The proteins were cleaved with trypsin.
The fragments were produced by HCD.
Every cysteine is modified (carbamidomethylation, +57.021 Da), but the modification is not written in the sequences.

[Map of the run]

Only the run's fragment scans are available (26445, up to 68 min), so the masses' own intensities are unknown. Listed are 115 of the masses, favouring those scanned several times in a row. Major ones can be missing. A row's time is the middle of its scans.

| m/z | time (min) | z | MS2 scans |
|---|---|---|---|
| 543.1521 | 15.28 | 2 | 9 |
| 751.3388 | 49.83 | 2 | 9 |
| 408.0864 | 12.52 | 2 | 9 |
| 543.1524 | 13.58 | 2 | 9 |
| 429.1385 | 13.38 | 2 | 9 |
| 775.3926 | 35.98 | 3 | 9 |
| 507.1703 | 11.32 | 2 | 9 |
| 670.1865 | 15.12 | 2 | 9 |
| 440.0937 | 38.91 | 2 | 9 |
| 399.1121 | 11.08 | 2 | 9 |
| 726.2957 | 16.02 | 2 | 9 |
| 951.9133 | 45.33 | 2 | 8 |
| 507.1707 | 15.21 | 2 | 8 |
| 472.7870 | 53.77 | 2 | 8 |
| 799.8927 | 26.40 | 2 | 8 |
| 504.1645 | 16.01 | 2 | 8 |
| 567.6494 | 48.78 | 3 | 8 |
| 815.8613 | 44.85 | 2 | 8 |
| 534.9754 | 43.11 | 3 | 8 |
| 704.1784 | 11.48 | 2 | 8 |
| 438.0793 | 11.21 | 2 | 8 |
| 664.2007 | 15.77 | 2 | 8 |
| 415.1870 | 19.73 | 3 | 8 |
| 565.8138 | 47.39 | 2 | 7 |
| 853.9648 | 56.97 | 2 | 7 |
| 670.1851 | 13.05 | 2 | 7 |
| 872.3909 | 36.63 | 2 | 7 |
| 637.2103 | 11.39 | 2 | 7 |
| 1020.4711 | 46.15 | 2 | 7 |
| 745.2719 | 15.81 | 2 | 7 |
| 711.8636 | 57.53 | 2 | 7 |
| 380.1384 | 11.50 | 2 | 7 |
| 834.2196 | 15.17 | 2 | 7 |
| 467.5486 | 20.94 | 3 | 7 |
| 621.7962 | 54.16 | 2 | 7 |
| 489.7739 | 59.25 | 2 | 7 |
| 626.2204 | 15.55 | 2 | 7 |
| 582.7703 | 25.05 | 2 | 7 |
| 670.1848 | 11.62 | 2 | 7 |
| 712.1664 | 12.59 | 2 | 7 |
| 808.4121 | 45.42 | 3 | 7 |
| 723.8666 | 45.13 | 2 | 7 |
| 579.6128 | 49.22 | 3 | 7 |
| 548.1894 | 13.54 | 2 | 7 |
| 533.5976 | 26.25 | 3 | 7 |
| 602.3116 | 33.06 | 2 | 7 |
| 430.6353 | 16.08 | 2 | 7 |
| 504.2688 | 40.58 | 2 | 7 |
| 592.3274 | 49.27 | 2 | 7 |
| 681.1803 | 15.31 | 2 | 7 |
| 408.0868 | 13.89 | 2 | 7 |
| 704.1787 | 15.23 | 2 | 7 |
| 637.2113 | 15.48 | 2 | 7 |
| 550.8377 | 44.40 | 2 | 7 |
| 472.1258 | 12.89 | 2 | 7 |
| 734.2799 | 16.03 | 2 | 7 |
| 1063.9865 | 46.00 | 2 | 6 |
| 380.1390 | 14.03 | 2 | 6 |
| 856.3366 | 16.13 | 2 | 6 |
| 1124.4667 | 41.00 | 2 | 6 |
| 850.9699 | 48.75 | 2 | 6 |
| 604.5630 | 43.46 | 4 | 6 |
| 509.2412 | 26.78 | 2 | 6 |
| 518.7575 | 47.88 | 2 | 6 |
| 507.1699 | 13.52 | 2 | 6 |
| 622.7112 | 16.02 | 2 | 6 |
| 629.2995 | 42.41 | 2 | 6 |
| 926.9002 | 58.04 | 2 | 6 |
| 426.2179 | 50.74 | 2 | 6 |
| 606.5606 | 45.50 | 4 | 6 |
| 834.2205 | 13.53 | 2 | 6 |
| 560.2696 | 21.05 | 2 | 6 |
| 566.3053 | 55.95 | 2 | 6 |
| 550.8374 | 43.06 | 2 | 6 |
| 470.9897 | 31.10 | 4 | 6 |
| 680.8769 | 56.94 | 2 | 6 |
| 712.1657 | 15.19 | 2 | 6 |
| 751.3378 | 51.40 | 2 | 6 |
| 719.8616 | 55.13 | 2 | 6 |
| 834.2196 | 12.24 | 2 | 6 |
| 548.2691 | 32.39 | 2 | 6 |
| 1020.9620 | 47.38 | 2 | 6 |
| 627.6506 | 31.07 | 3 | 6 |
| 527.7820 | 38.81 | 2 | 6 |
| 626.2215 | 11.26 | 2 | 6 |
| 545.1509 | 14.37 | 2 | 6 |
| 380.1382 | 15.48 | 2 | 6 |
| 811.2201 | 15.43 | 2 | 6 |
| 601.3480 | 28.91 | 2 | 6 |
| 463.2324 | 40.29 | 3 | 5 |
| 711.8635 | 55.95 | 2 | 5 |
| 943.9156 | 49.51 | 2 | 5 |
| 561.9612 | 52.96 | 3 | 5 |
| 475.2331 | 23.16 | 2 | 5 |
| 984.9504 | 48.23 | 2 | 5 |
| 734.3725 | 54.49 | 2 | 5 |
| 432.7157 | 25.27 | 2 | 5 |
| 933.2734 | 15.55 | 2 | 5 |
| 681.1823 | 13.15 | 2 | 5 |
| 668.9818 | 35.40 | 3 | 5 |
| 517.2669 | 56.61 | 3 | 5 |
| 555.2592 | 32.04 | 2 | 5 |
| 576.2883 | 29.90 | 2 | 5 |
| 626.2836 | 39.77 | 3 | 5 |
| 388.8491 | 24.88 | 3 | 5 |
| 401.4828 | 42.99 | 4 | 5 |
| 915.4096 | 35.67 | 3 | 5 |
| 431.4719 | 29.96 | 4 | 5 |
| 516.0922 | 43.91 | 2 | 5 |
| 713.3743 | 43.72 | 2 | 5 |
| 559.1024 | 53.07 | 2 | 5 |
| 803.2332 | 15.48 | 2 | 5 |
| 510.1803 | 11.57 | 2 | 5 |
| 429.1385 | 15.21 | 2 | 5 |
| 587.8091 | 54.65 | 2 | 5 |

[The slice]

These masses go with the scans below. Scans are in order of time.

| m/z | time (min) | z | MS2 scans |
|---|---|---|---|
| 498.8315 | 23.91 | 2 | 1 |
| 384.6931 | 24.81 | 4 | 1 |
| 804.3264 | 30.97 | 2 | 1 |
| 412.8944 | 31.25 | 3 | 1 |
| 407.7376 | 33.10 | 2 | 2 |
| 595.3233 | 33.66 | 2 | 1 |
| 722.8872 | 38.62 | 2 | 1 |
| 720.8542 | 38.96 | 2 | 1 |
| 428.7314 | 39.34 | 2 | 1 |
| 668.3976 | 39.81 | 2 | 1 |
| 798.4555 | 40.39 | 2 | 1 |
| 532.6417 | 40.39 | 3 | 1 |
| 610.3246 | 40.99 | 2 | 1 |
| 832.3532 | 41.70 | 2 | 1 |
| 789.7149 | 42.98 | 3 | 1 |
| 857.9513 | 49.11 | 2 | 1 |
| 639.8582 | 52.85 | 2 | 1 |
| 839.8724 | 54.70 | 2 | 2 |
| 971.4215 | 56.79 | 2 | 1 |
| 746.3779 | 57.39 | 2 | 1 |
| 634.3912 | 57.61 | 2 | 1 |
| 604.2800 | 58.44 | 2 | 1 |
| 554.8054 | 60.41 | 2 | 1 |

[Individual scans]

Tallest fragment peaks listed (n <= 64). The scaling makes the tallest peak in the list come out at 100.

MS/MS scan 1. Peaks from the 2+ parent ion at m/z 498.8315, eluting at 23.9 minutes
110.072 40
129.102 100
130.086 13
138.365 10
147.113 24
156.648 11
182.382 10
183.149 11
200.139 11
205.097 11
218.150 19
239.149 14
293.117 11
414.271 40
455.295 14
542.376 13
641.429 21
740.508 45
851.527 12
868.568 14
Annotation: y1 +K (147.113) | y2 +A (218.150) | y4 +PV (414.271) | y5 +K (542.376) | y6 +V (641.429) | y7 +V (740.508) | y8 +Q (868.568) | b4 (455.295) | y1-H2O (129.102) | y1-NH3 (130.086) | y2-H2O (200.139) | y8-NH3 (851.527) | b2-H2O (239.149)
Candidate peptides:
1. KQVVKPVAK (secure)

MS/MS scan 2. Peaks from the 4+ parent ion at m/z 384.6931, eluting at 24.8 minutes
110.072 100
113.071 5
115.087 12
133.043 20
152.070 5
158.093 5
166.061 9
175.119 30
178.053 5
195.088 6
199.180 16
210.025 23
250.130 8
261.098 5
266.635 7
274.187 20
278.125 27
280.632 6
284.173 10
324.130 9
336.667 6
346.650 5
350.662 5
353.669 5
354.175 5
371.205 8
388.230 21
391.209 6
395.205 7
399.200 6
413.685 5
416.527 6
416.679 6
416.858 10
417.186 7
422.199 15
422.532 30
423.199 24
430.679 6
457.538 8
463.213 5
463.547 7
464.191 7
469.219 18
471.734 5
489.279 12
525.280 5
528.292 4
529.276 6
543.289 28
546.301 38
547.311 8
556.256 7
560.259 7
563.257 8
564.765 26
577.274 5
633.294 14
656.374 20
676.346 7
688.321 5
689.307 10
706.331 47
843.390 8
Annotation: no assignments
Candidate peptides: unassigned

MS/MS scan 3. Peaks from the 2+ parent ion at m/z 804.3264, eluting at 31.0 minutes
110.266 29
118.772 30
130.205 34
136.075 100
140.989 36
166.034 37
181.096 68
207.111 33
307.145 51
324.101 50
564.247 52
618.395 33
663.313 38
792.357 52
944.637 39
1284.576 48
Annotation: y2 +CK (307.145) | y4 +EQ (564.247) | y5 +V (663.313) | y6 +E (792.357) | b2 +YC (324.101) | imm(Y) (136.075)
Candidate peptides:
1. YCSNQYEVEQCK (probable)

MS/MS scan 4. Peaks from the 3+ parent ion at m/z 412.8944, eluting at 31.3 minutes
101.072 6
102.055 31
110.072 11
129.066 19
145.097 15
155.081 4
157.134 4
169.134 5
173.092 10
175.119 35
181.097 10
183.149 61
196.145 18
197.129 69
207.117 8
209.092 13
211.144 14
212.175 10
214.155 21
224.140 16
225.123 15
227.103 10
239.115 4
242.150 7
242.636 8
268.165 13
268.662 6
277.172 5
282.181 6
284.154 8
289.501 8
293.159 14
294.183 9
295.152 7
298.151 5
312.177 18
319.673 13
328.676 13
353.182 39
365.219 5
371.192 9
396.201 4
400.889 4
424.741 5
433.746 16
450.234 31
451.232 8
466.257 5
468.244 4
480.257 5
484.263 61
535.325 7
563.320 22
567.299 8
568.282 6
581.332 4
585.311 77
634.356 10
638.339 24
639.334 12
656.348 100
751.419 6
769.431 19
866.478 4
Annotation: y1 +R (175.119) | y2 +H (312.177) | y3++ +T (207.117) | y4 +A (484.263) | y4++ (242.636) | y5 +T (585.311) | y5++ (293.159) | y6 +A (656.348) | y6++ (328.676) | y7 +I (769.431) | y8 +P (866.478) | y8++ (433.746) | y8+++ (289.501) | b2 +QI (242.150) | b3 +E (371.192) | b4 +P (468.244) | b5 +I (581.332) | y2-NH3 (295.152) | y3-NH3 (396.201) | y4-H2O (466.257) | y5-H2O (567.299) | y5-NH3 (568.282) | y5-H2O++ (284.154) | y6-H2O (638.339) | y6-H2O++ (319.673) | y7-H2O (751.419) | y8-H2O++ (424.741) | b2-H2O (224.140) | b2-NH3 (225.123) | b3-H2O (353.182) | b4-H2O (450.234) | b5-H2O (563.320) | b6-H2O (634.356) | a1 (101.072) | a2 (214.155) | internal-AT-CO (145.097) | internal-AT-H2O (155.081) | internal-AT (173.092) | internal-PI-CO (183.149) | internal-EP-H2O (209.092) | internal-PI (211.144) | internal-EP (227.103) | internal-TH (239.115) | internal-PIA (282.181) | imm(E) (102.055) | imm(H) (110.072)
Candidate peptides:
1. QIEPIATATHR (secure)

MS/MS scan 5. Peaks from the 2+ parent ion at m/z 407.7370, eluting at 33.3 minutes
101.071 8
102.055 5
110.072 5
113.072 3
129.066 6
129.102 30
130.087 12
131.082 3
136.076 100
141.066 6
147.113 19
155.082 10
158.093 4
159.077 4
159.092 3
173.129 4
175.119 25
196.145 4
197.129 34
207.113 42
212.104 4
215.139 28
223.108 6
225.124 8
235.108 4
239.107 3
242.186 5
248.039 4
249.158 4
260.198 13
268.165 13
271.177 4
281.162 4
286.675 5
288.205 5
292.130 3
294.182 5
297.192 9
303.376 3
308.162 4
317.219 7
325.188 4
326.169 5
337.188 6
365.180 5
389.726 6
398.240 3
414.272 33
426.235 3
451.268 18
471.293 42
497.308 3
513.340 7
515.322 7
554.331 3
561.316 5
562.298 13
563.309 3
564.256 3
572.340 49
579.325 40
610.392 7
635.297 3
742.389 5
Annotation: y1 +K (147.113) | y2 +L (260.198) | y3 +G (317.219) | y4 +P (414.272) | y5 +G (471.293) | y6 +T (572.340) | y6++ (286.675) | y1-H2O (129.102) | y1-NH3 (130.087) | y2-H2O (242.186) | y6-H2O (554.331) | b2-H2O (225.124) | b3-H2O (326.169) | a1 (102.055) | a2 (215.139) | internal-GPG (212.104) | internal-PGL (268.165) | internal-GPGL (325.188)
Candidate peptides:
1. ELTGPGLK (secure)

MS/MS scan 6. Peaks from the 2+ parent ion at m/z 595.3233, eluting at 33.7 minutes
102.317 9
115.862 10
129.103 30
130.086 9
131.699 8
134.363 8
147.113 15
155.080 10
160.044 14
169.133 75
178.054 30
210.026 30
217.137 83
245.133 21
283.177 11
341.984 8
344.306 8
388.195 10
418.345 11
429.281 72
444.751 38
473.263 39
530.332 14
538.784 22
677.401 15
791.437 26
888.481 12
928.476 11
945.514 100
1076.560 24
Annotation: y1 +K (147.113) | y4 +PGK (429.281) | y5 +T (530.332) | y6 +F (677.401) | y7 +N (791.437) | y8 +P (888.481) | y8++ (444.751) | y9 +G (945.514) | y9++ (473.263) | y10 +M (1076.560) | y10++ (538.784) | b2 +IM (245.133) | y1-H2O (129.103) | y1-NH3 (130.086) | y9-NH3 (928.476) | a2 (217.137) | internal-GP (155.080) | internal-PGK (283.177)
Candidate peptides:
1. IMGPNFTPGKK (secure)

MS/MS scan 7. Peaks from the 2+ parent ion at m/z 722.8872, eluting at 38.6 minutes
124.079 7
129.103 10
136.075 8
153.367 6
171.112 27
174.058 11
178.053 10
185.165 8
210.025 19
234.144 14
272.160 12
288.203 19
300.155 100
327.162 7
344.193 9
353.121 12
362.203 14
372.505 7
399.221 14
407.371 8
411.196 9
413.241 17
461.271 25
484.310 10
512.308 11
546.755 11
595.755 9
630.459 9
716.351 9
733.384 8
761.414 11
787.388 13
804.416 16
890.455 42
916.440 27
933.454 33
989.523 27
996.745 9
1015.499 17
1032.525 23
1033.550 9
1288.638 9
Annotation: y2 +SK (234.144) | y3 +Q (362.203) | y4 +V (461.271) | y6 +DR[Deamidated] (733.384) | y7 +A (804.416) | y8 +E (933.454) | y9 +V (1032.525) | b2 +IG (171.112) | b3 +E (300.155) | b4 +L (413.241) | b5 +V (512.308) | y1-H2O (129.103) | y3-H2O (344.193) | y6-NH3 (716.351) | y7-NH3 (787.388) | y8-NH3 (916.440) | y9-NH3 (1015.499) | a3 (272.160) | a5 (484.310) | internal-GELV (399.221)
Candidate peptides:
1. IGELVEADR[Deamidated]VQSK (probable)

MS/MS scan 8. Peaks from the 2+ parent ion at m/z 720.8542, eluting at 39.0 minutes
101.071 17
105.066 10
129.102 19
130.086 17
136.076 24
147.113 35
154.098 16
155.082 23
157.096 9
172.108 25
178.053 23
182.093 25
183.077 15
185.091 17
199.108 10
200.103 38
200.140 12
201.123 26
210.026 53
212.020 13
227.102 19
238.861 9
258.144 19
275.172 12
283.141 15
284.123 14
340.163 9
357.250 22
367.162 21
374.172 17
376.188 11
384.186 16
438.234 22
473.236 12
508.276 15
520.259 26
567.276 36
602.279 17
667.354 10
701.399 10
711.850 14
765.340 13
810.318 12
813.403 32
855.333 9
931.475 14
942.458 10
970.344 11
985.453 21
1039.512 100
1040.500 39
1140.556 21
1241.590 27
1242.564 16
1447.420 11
Annotation: y1 +K (147.113) | y2 +Q (275.172) | y3 +Y (438.234) | y4 +E (567.276) | y6 +FV (813.403) | y7 +E (942.458) | y8 +P (1039.512) | y8++ (520.259) | y9 +T (1140.556) | y10 +T (1241.590) | b2 +QA (200.103) | y1-H2O (129.102) | y1-NH3 (130.086) | y2-NH3 (258.144) | b2-H2O (182.093) | b2-NH3 (183.077) | b3-H2O (283.141) | b3-NH3 (284.123) | b4-H2O (384.186) | b9-H2O (985.453) | a1 (101.071) | a2 (172.108) | precursor-H2O++ (711.850) | internal-TP (199.108) | internal-PE (227.102) | internal-PEF (374.172) | internal-EFV (376.188) | internal-PEFV (473.236) | internal-PEFVE (602.279) | internal-PEFVEY (765.340) | imm(Y) (136.076)
Candidate peptides:
1. QATTPEFVEYQK (secure)

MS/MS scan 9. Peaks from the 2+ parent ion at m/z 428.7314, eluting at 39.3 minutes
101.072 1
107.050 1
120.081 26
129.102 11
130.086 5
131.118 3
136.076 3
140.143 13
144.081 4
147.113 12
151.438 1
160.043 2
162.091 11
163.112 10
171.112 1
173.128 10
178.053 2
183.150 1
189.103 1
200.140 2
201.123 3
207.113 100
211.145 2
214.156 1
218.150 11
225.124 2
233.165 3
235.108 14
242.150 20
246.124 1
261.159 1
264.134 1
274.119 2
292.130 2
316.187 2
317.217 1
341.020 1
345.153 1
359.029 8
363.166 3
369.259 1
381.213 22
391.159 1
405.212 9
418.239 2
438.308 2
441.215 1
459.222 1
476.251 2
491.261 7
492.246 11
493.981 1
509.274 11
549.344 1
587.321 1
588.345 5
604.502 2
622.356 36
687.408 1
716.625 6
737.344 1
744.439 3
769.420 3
Annotation: y1 +K (147.113) | y2 +A (218.150) | y3 +Y (381.213) | y4 +Q (509.274) | y5 +L (622.356) | y6 +F (769.420) | b2 +SF (235.108) | b4 +LQ (476.251) | y1-H2O (129.102) | y1-NH3 (130.086) | y2-H2O (200.140) | y2-NH3 (201.123) | y4-H2O (491.261) | y4-NH3 (492.246) | b4-NH3 (459.222) | a2 (207.113) | internal-LQ-CO (214.156) | internal-FL-CO (233.165) | internal-LQ (242.150) | internal-FL (261.159) | internal-QY-CO (264.134) | internal-QY (292.130) | internal-QYA (363.166) | internal-LQY (405.212) | imm(Q) (101.072) | imm(F) (120.081) | imm(Y) (136.076)
Candidate peptides:
1. SFLQYAK (secure)

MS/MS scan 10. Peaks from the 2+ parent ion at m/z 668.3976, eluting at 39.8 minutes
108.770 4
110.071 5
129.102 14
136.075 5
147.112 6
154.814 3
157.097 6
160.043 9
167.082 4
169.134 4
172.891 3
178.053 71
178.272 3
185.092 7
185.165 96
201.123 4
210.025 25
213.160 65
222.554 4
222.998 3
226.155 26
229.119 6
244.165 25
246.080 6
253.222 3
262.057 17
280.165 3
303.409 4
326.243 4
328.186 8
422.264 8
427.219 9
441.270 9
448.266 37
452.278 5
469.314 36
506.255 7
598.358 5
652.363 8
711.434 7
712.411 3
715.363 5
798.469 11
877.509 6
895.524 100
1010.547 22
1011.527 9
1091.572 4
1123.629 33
Annotation: y1 +K (147.112) | y2 +P (244.165) | y4 +PK (469.314) | y5 +E (598.358) | y6 +L (711.434) | y7 +S (798.469) | y8 +P (895.524) | y8++ (448.266) | y9 +D (1010.547) | y10 +L (1123.629) | b2 +LV (213.160) | b3 +L (326.243) | b4 +D (441.270) | y1-H2O (129.102) | y2-H2O (226.155) | y8-H2O (877.509) | a2 (185.165) | internal-PS-CO (157.097) | internal-PS-H2O (167.082) | internal-PS (185.092) | internal-SL (201.123) | internal-LD (229.119) | internal-VLD (328.186) | internal-PSLE (427.219) | internal-PSLEPK (652.363)
Candidate peptides:
1. LVLDPSLEPKPK (secure)

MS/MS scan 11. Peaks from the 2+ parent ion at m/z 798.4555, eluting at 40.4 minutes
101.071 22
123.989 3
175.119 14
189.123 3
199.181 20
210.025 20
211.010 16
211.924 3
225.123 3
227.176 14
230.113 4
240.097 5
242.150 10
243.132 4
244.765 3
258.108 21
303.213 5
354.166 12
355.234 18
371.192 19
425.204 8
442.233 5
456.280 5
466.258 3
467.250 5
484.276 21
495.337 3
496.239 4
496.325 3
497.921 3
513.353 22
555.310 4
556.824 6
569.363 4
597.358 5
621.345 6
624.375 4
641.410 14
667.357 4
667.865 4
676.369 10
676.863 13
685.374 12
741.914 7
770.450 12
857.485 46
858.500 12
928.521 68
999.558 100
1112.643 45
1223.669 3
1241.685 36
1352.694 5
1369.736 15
Annotation: y1 +R (175.119) | y2 +K (303.213) | y4 +PL (513.353) | y5 +Q (641.410) | y6 +E (770.450) | y7 +S (857.485) | y8 +A (928.521) | y9 +A (999.558) | y10 +L (1112.643) | y10++ (556.824) | y11 +E (1241.685) | y11++ (621.345) | y12 +Q (1369.736) | y12++ (685.374) | y13++ +L (741.914) | b2 +LL (227.176) | b3 +Q (355.234) | b4 +E (484.276) | b5 +L (597.358) | y4-H2O (495.337) | y4-NH3 (496.325) | y5-NH3 (624.375) | y11-H2O (1223.669) | y12-H2O++ (676.369) | y12-NH3++ (676.863) | b4-NH3 (467.250) | a2 (199.181) | a4 (456.280) | a5 (569.363) | internal-EL-H2O (225.123) | internal-AAS (230.113) | internal-QE-H2O (240.097) | internal-LQ (242.150) | internal-EL (243.132) | internal-QE (258.108) | internal-LQE (371.192) | internal-QELA (442.233) | imm(Q) (101.071)
Candidate peptides:
1. LLQELAASEQPLKR (secure)

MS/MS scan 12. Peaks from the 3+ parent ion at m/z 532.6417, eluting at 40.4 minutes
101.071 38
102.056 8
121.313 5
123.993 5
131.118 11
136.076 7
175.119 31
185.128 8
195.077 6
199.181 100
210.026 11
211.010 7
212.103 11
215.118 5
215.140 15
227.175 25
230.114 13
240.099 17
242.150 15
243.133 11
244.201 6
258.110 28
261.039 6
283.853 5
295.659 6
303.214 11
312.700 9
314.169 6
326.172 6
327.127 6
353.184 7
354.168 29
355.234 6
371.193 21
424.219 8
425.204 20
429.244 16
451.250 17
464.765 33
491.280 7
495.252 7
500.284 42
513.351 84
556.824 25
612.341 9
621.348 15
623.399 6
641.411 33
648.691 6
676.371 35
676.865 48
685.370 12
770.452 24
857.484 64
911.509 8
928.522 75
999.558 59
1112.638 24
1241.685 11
Same neutral mass as scan 11, in a different charge state and at about the same time. Shared peaks include scan 11's y7, y8, y9, y10, y10++, y11, y11++ and y12++.
Annotation: y1 +R (175.119) | y2 +K (303.214) | y4 +PL (513.351) | y5 +Q (641.411) | y6 +E (770.452) | y7 +S (857.484) | y7++ (429.244) | y8 +A (928.522) | y8++ (464.765) | y9 +A (999.558) | y9++ (500.284) | y10 +L (1112.638) | y10++ (556.824) | y11 +E (1241.685) | y11++ (621.348) | y12++ +Q (685.370) | b2 +LL (227.175) | b3 +Q (355.234) | y9-H2O++ (491.280) | y11-H2O++ (612.341) | y12-H2O++ (676.371) | y12-NH3++ (676.865) | a2 (199.181) | internal-LA (185.128) | internal-AAS-H2O (212.103) | internal-EL-CO (215.140) | internal-AAS (230.114) | internal-QE-H2O (240.099) | internal-LQ (242.150) | internal-EL (243.133) | internal-QE (258.110) | internal-ELA (314.169) | internal-LQE-H2O (353.184) | internal-LQE (371.193) | imm(Q) (101.071) | imm(E) (102.056)
Candidate peptides:
1. LLQELAASEQPLKR (secure)

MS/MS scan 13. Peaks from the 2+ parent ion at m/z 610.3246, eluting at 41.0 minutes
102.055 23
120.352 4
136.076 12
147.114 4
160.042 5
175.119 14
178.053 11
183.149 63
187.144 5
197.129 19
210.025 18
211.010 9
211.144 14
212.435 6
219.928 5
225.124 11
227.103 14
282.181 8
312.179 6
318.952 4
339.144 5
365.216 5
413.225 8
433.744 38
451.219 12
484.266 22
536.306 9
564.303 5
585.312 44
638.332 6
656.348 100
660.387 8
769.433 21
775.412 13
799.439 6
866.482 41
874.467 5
Relative to scan 4, the neutral mass is about 17.03 Da lighter. Shared peaks include scan 4's y1, y2, y4, y5, y6, y7, y8 and y8++. Shifted by that mass: scan 4's b2 to 225.124, b4 to 451.219, b5 to 564.303.
Annotation: y1 +R (175.119) | y2 +H (312.179) | y3 +T (413.225) | y4 +A (484.266) | y5 +T (585.312) | y6 +A (656.348) | y7 +I (769.433) | y8 +P (866.482) | y8++ (433.744) | b2 +[Gln->pyro-Glu]-QI (225.124) | b4 +EP (451.219) | b5 +I (564.303) | y6-H2O (638.332) | a2 (197.129) | a5 (536.306) | internal-PI-CO (183.149) | internal-PI (211.144) | internal-EP (227.103) | internal-PIA (282.181) | imm(E) (102.055)
Candidate peptides:
1. [Gln->pyro-Glu]-QIEPIATATHR (secure)

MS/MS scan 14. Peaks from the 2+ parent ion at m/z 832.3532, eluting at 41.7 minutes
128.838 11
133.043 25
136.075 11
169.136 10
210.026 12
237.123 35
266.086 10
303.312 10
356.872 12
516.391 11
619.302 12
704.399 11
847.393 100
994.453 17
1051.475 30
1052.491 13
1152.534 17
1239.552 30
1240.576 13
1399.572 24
Annotation: y5 (619.302) | y7 +PM (847.393) | y8 +F (994.453) | y9 +G (1051.475) | y10 +T (1152.534) | y11 +S (1239.552) | y12 +C (1399.572) | a2 (237.123) | imm(C(cam)) (133.043) | imm(Y) (136.075)
Candidate peptides:
1. TYCSTGFPMGCQVR (secure)

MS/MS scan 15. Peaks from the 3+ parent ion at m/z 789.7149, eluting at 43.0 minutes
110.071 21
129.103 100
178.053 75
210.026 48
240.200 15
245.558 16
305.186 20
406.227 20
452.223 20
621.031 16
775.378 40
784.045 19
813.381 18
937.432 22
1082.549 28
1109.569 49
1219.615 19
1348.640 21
Annotation: y3 +SAK (305.186) | y4 +T (406.227) | y7 +FME (813.381) | y10 +GLV (1082.549) | y11 +H (1219.615) | y12 +E (1348.640) | y1-H2O (129.103) | imm(H) (110.071)
Candidate peptides:
1. KEEGEAFAREHGLVFMETSAK at M+1 (probable)

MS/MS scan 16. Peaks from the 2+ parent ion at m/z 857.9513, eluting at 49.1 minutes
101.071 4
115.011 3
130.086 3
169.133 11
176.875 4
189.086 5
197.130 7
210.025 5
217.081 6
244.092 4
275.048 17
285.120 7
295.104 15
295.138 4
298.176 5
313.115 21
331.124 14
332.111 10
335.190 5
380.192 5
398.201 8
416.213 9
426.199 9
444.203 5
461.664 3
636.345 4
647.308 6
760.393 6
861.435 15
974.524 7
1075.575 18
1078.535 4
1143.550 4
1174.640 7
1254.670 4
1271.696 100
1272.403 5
Annotation: y6 (647.308) | y7 +L (760.393) | y8 +T (861.435) | y9 +I (974.524) | y10 +T (1075.575) | y11 +V (1174.640) | y12 +P (1271.696) | y12++ (636.345) | b3 +EGG (244.092) | b4 +S (331.124) | b5 +I (444.203) | y12-NH3 (1254.670) | b4-H2O (313.115) | b5-H2O (426.199) | a5 (416.213) | internal-PV-CO (169.133) | internal-PV (197.130) | internal-SIP (298.176) | imm(Q) (101.071)
Candidate peptides:
1. EGGSIPVTITLQEASGR (secure)

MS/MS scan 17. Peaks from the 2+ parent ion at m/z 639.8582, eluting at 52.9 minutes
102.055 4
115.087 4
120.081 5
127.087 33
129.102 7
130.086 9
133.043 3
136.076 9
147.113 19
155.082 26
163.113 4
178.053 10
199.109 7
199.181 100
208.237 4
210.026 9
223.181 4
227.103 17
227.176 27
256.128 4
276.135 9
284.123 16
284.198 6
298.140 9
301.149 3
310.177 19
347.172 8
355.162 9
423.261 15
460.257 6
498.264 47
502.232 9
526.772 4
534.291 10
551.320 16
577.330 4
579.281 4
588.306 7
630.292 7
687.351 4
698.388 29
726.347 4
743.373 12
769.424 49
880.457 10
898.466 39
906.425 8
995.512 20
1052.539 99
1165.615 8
Annotation: y1 +K (147.113) | y2 +Y (310.177) | y3 +L (423.261) | y4 +Q (551.320) | y5 +F (698.388) | y6 +A (769.424) | y7 +E (898.466) | y8 +P (995.512) | y8++ (498.264) | y9 +G (1052.539) | y9++ (526.772) | b2 +LL (227.176) | b3 +G (284.198) | y1-H2O (129.102) | y1-NH3 (130.086) | y4-NH3 (534.291) | y7-H2O (880.457) | a2 (199.181) | internal-GP-CO (127.087) | internal-GP (155.082) | internal-PE-CO (199.109) | internal-PE (227.103) | internal-FQ (276.135) | internal-GPE (284.123) | internal-PEA (298.140) | internal-AFQ (347.172) | internal-GPEA (355.162) | internal-AFQL (460.257) | imm(E) (102.055) | imm(F) (120.081) | imm(Y) (136.076)
Candidate peptides:
1. LLGPEAFQLYK (secure)

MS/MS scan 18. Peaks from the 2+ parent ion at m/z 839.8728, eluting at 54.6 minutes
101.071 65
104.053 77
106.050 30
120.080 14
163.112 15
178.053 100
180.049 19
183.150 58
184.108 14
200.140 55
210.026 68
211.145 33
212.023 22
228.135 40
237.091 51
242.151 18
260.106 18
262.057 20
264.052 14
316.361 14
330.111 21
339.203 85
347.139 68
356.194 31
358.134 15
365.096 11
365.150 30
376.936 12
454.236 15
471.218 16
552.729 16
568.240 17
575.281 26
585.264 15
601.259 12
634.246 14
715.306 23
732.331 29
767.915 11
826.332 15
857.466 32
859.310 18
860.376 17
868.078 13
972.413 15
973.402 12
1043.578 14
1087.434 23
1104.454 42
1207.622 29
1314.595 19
Annotation: y1 +S (106.050) | y2 +M (237.091) | y3 +Q (365.150) | y5 +PI (575.281) | b2 +NL (228.135) | b3 +Q (356.194) | b4 +D (471.218) | b5 +N (585.264) | b6 +F (732.331) | b9 +QED (1104.454) | b11 +PI (1314.595) | y3-H2O (347.139) | b5-NH3 (568.240) | b6-NH3 (715.306) | b8-NH3 (972.413) | b9-NH3 (1087.434) | a2 (200.140) | internal-PI-CO (183.150) | internal-PI (211.145) | internal-LQ (242.151) | internal-QM (260.106) | internal-PIQ (339.203) | internal-QDN (358.134) | imm(Q) (101.071) | imm(M) (104.053) | imm(F) (120.080)
Candidate peptides:
1. NLQDNFQEDPIQMS (secure)

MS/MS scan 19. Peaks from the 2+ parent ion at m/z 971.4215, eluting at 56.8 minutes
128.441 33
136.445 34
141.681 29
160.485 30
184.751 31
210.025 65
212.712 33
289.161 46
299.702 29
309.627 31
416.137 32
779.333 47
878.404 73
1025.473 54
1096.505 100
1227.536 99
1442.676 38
Annotation: y2 +NR (289.161) | y6 (779.333) | y7 +V (878.404) | y8 +F (1025.473) | y9 +A (1096.505) | y10 +M (1227.536) | internal-DQGD (416.137)
Candidate peptides:
1. AEDQGDVMAFVFNNDNR (probable)

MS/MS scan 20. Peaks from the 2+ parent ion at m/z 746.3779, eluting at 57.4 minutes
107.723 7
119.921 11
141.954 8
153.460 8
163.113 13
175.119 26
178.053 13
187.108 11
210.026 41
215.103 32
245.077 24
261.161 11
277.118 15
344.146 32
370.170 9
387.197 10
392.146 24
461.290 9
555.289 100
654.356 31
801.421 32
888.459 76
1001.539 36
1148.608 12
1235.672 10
Annotation: y1 +R (175.119) | y3 +PD (387.197) | y5 +PA (555.289) | y6 +V (654.356) | y7 +F (801.421) | y8 +S (888.459) | y9 +L (1001.539) | y10 +F (1148.608) | b2 +VD (215.103) | b3 +E (344.146) | y3-NH3 (370.170) | a2 (187.108) | internal-DE (245.077) | internal-FL (261.161) | internal-EF (277.118) | internal-DEF (392.146)
Candidate peptides:
1. VDEFLSFVPAPDR (secure)

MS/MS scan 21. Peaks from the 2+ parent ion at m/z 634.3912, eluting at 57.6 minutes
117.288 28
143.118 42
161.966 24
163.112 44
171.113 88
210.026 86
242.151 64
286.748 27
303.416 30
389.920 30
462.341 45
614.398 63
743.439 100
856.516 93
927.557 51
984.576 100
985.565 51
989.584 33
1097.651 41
Annotation: y6 (614.398) | y7 +E (743.439) | y8 +L (856.516) | y9 +A (927.557) | y10 +G (984.576) | y11 +L (1097.651) | b2 +VA (171.113) | a2 (143.118) | internal-ALG (242.151)
Candidate peptides:
1. VALGALELALAAR (secure)

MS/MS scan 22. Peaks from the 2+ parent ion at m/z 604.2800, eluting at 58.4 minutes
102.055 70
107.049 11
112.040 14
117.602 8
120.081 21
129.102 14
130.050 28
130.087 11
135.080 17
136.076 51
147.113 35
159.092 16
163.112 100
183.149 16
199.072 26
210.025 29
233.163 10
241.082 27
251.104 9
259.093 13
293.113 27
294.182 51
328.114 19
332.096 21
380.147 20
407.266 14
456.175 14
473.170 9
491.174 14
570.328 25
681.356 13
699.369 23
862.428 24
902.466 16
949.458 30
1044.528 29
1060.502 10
Annotation: y1 +K (147.113) | y2 +F (294.182) | y3 +L (407.266) | y4 +Y (570.328) | y5 +E (699.369) | y6 +Y (862.428) | y7 +S (949.458) | b1 +[Acetyl]-S (130.050) | b2 +E (259.093) | y1-H2O (129.102) | y1-NH3 (130.087) | y5-H2O (681.356) | y8-H2O (1060.502) | b2-H2O (241.082) | b3-H2O (328.114) | b4-H2O (491.174) | a1 (102.055) | internal-SY (251.104) | internal-YE (293.113) | internal-ESY (380.147) | internal-YEY (456.175) | imm(F) (120.081) | imm(Y) (136.076)
Candidate peptides:
1. [Acetyl]-SESYEYLFK (secure)

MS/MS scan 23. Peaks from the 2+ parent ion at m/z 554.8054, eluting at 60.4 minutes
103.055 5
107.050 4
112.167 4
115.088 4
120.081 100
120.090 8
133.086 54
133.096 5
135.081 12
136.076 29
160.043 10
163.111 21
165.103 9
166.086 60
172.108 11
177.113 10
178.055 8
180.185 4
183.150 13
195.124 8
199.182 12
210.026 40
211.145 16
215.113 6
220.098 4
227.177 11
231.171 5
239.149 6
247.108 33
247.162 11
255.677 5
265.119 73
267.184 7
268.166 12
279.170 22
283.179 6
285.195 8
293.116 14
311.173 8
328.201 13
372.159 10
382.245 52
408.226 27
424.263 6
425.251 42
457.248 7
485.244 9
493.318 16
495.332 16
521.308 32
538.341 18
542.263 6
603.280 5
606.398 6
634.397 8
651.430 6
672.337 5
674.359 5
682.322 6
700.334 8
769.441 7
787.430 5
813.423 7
Annotation: no assignments
Candidate peptides: no confident match

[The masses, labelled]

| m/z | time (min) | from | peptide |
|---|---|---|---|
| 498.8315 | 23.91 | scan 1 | KQVVKPVAK |
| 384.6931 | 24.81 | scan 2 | no label |
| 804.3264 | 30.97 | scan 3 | YCSNQYEVEQCK |
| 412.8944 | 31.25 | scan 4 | QIEPIATATHR |
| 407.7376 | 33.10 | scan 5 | ELTGPGLK |
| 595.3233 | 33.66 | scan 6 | IMGPNFTPGKK |
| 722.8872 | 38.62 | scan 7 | IGELVEADR[Deamidated]VQSK |
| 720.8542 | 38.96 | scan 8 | QATTPEFVEYQK |
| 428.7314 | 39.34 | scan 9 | SFLQYAK |
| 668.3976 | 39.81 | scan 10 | LVLDPSLEPKPK |
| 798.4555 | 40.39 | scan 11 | LLQELAASEQPLKR |
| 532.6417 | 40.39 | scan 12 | LLQELAASEQPLKR |
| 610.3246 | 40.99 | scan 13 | [Gln->pyro-Glu]-QIEPIATATHR |
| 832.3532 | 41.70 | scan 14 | TYCSTGFPMGCQVR |
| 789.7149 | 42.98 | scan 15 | KEEGEAFAREHGLVFMETSAK at M+1 |
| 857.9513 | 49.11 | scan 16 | EGGSIPVTITLQEASGR |
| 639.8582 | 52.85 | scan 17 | LLGPEAFQLYK |
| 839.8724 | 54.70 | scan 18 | NLQDNFQEDPIQMS |
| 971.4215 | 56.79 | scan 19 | AEDQGDVMAFVFNNDNR |
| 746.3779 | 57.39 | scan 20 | VDEFLSFVPAPDR |
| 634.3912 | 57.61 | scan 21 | VALGALELALAAR |
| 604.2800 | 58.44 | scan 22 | [Acetyl]-SESYEYLFK |
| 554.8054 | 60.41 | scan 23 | no label |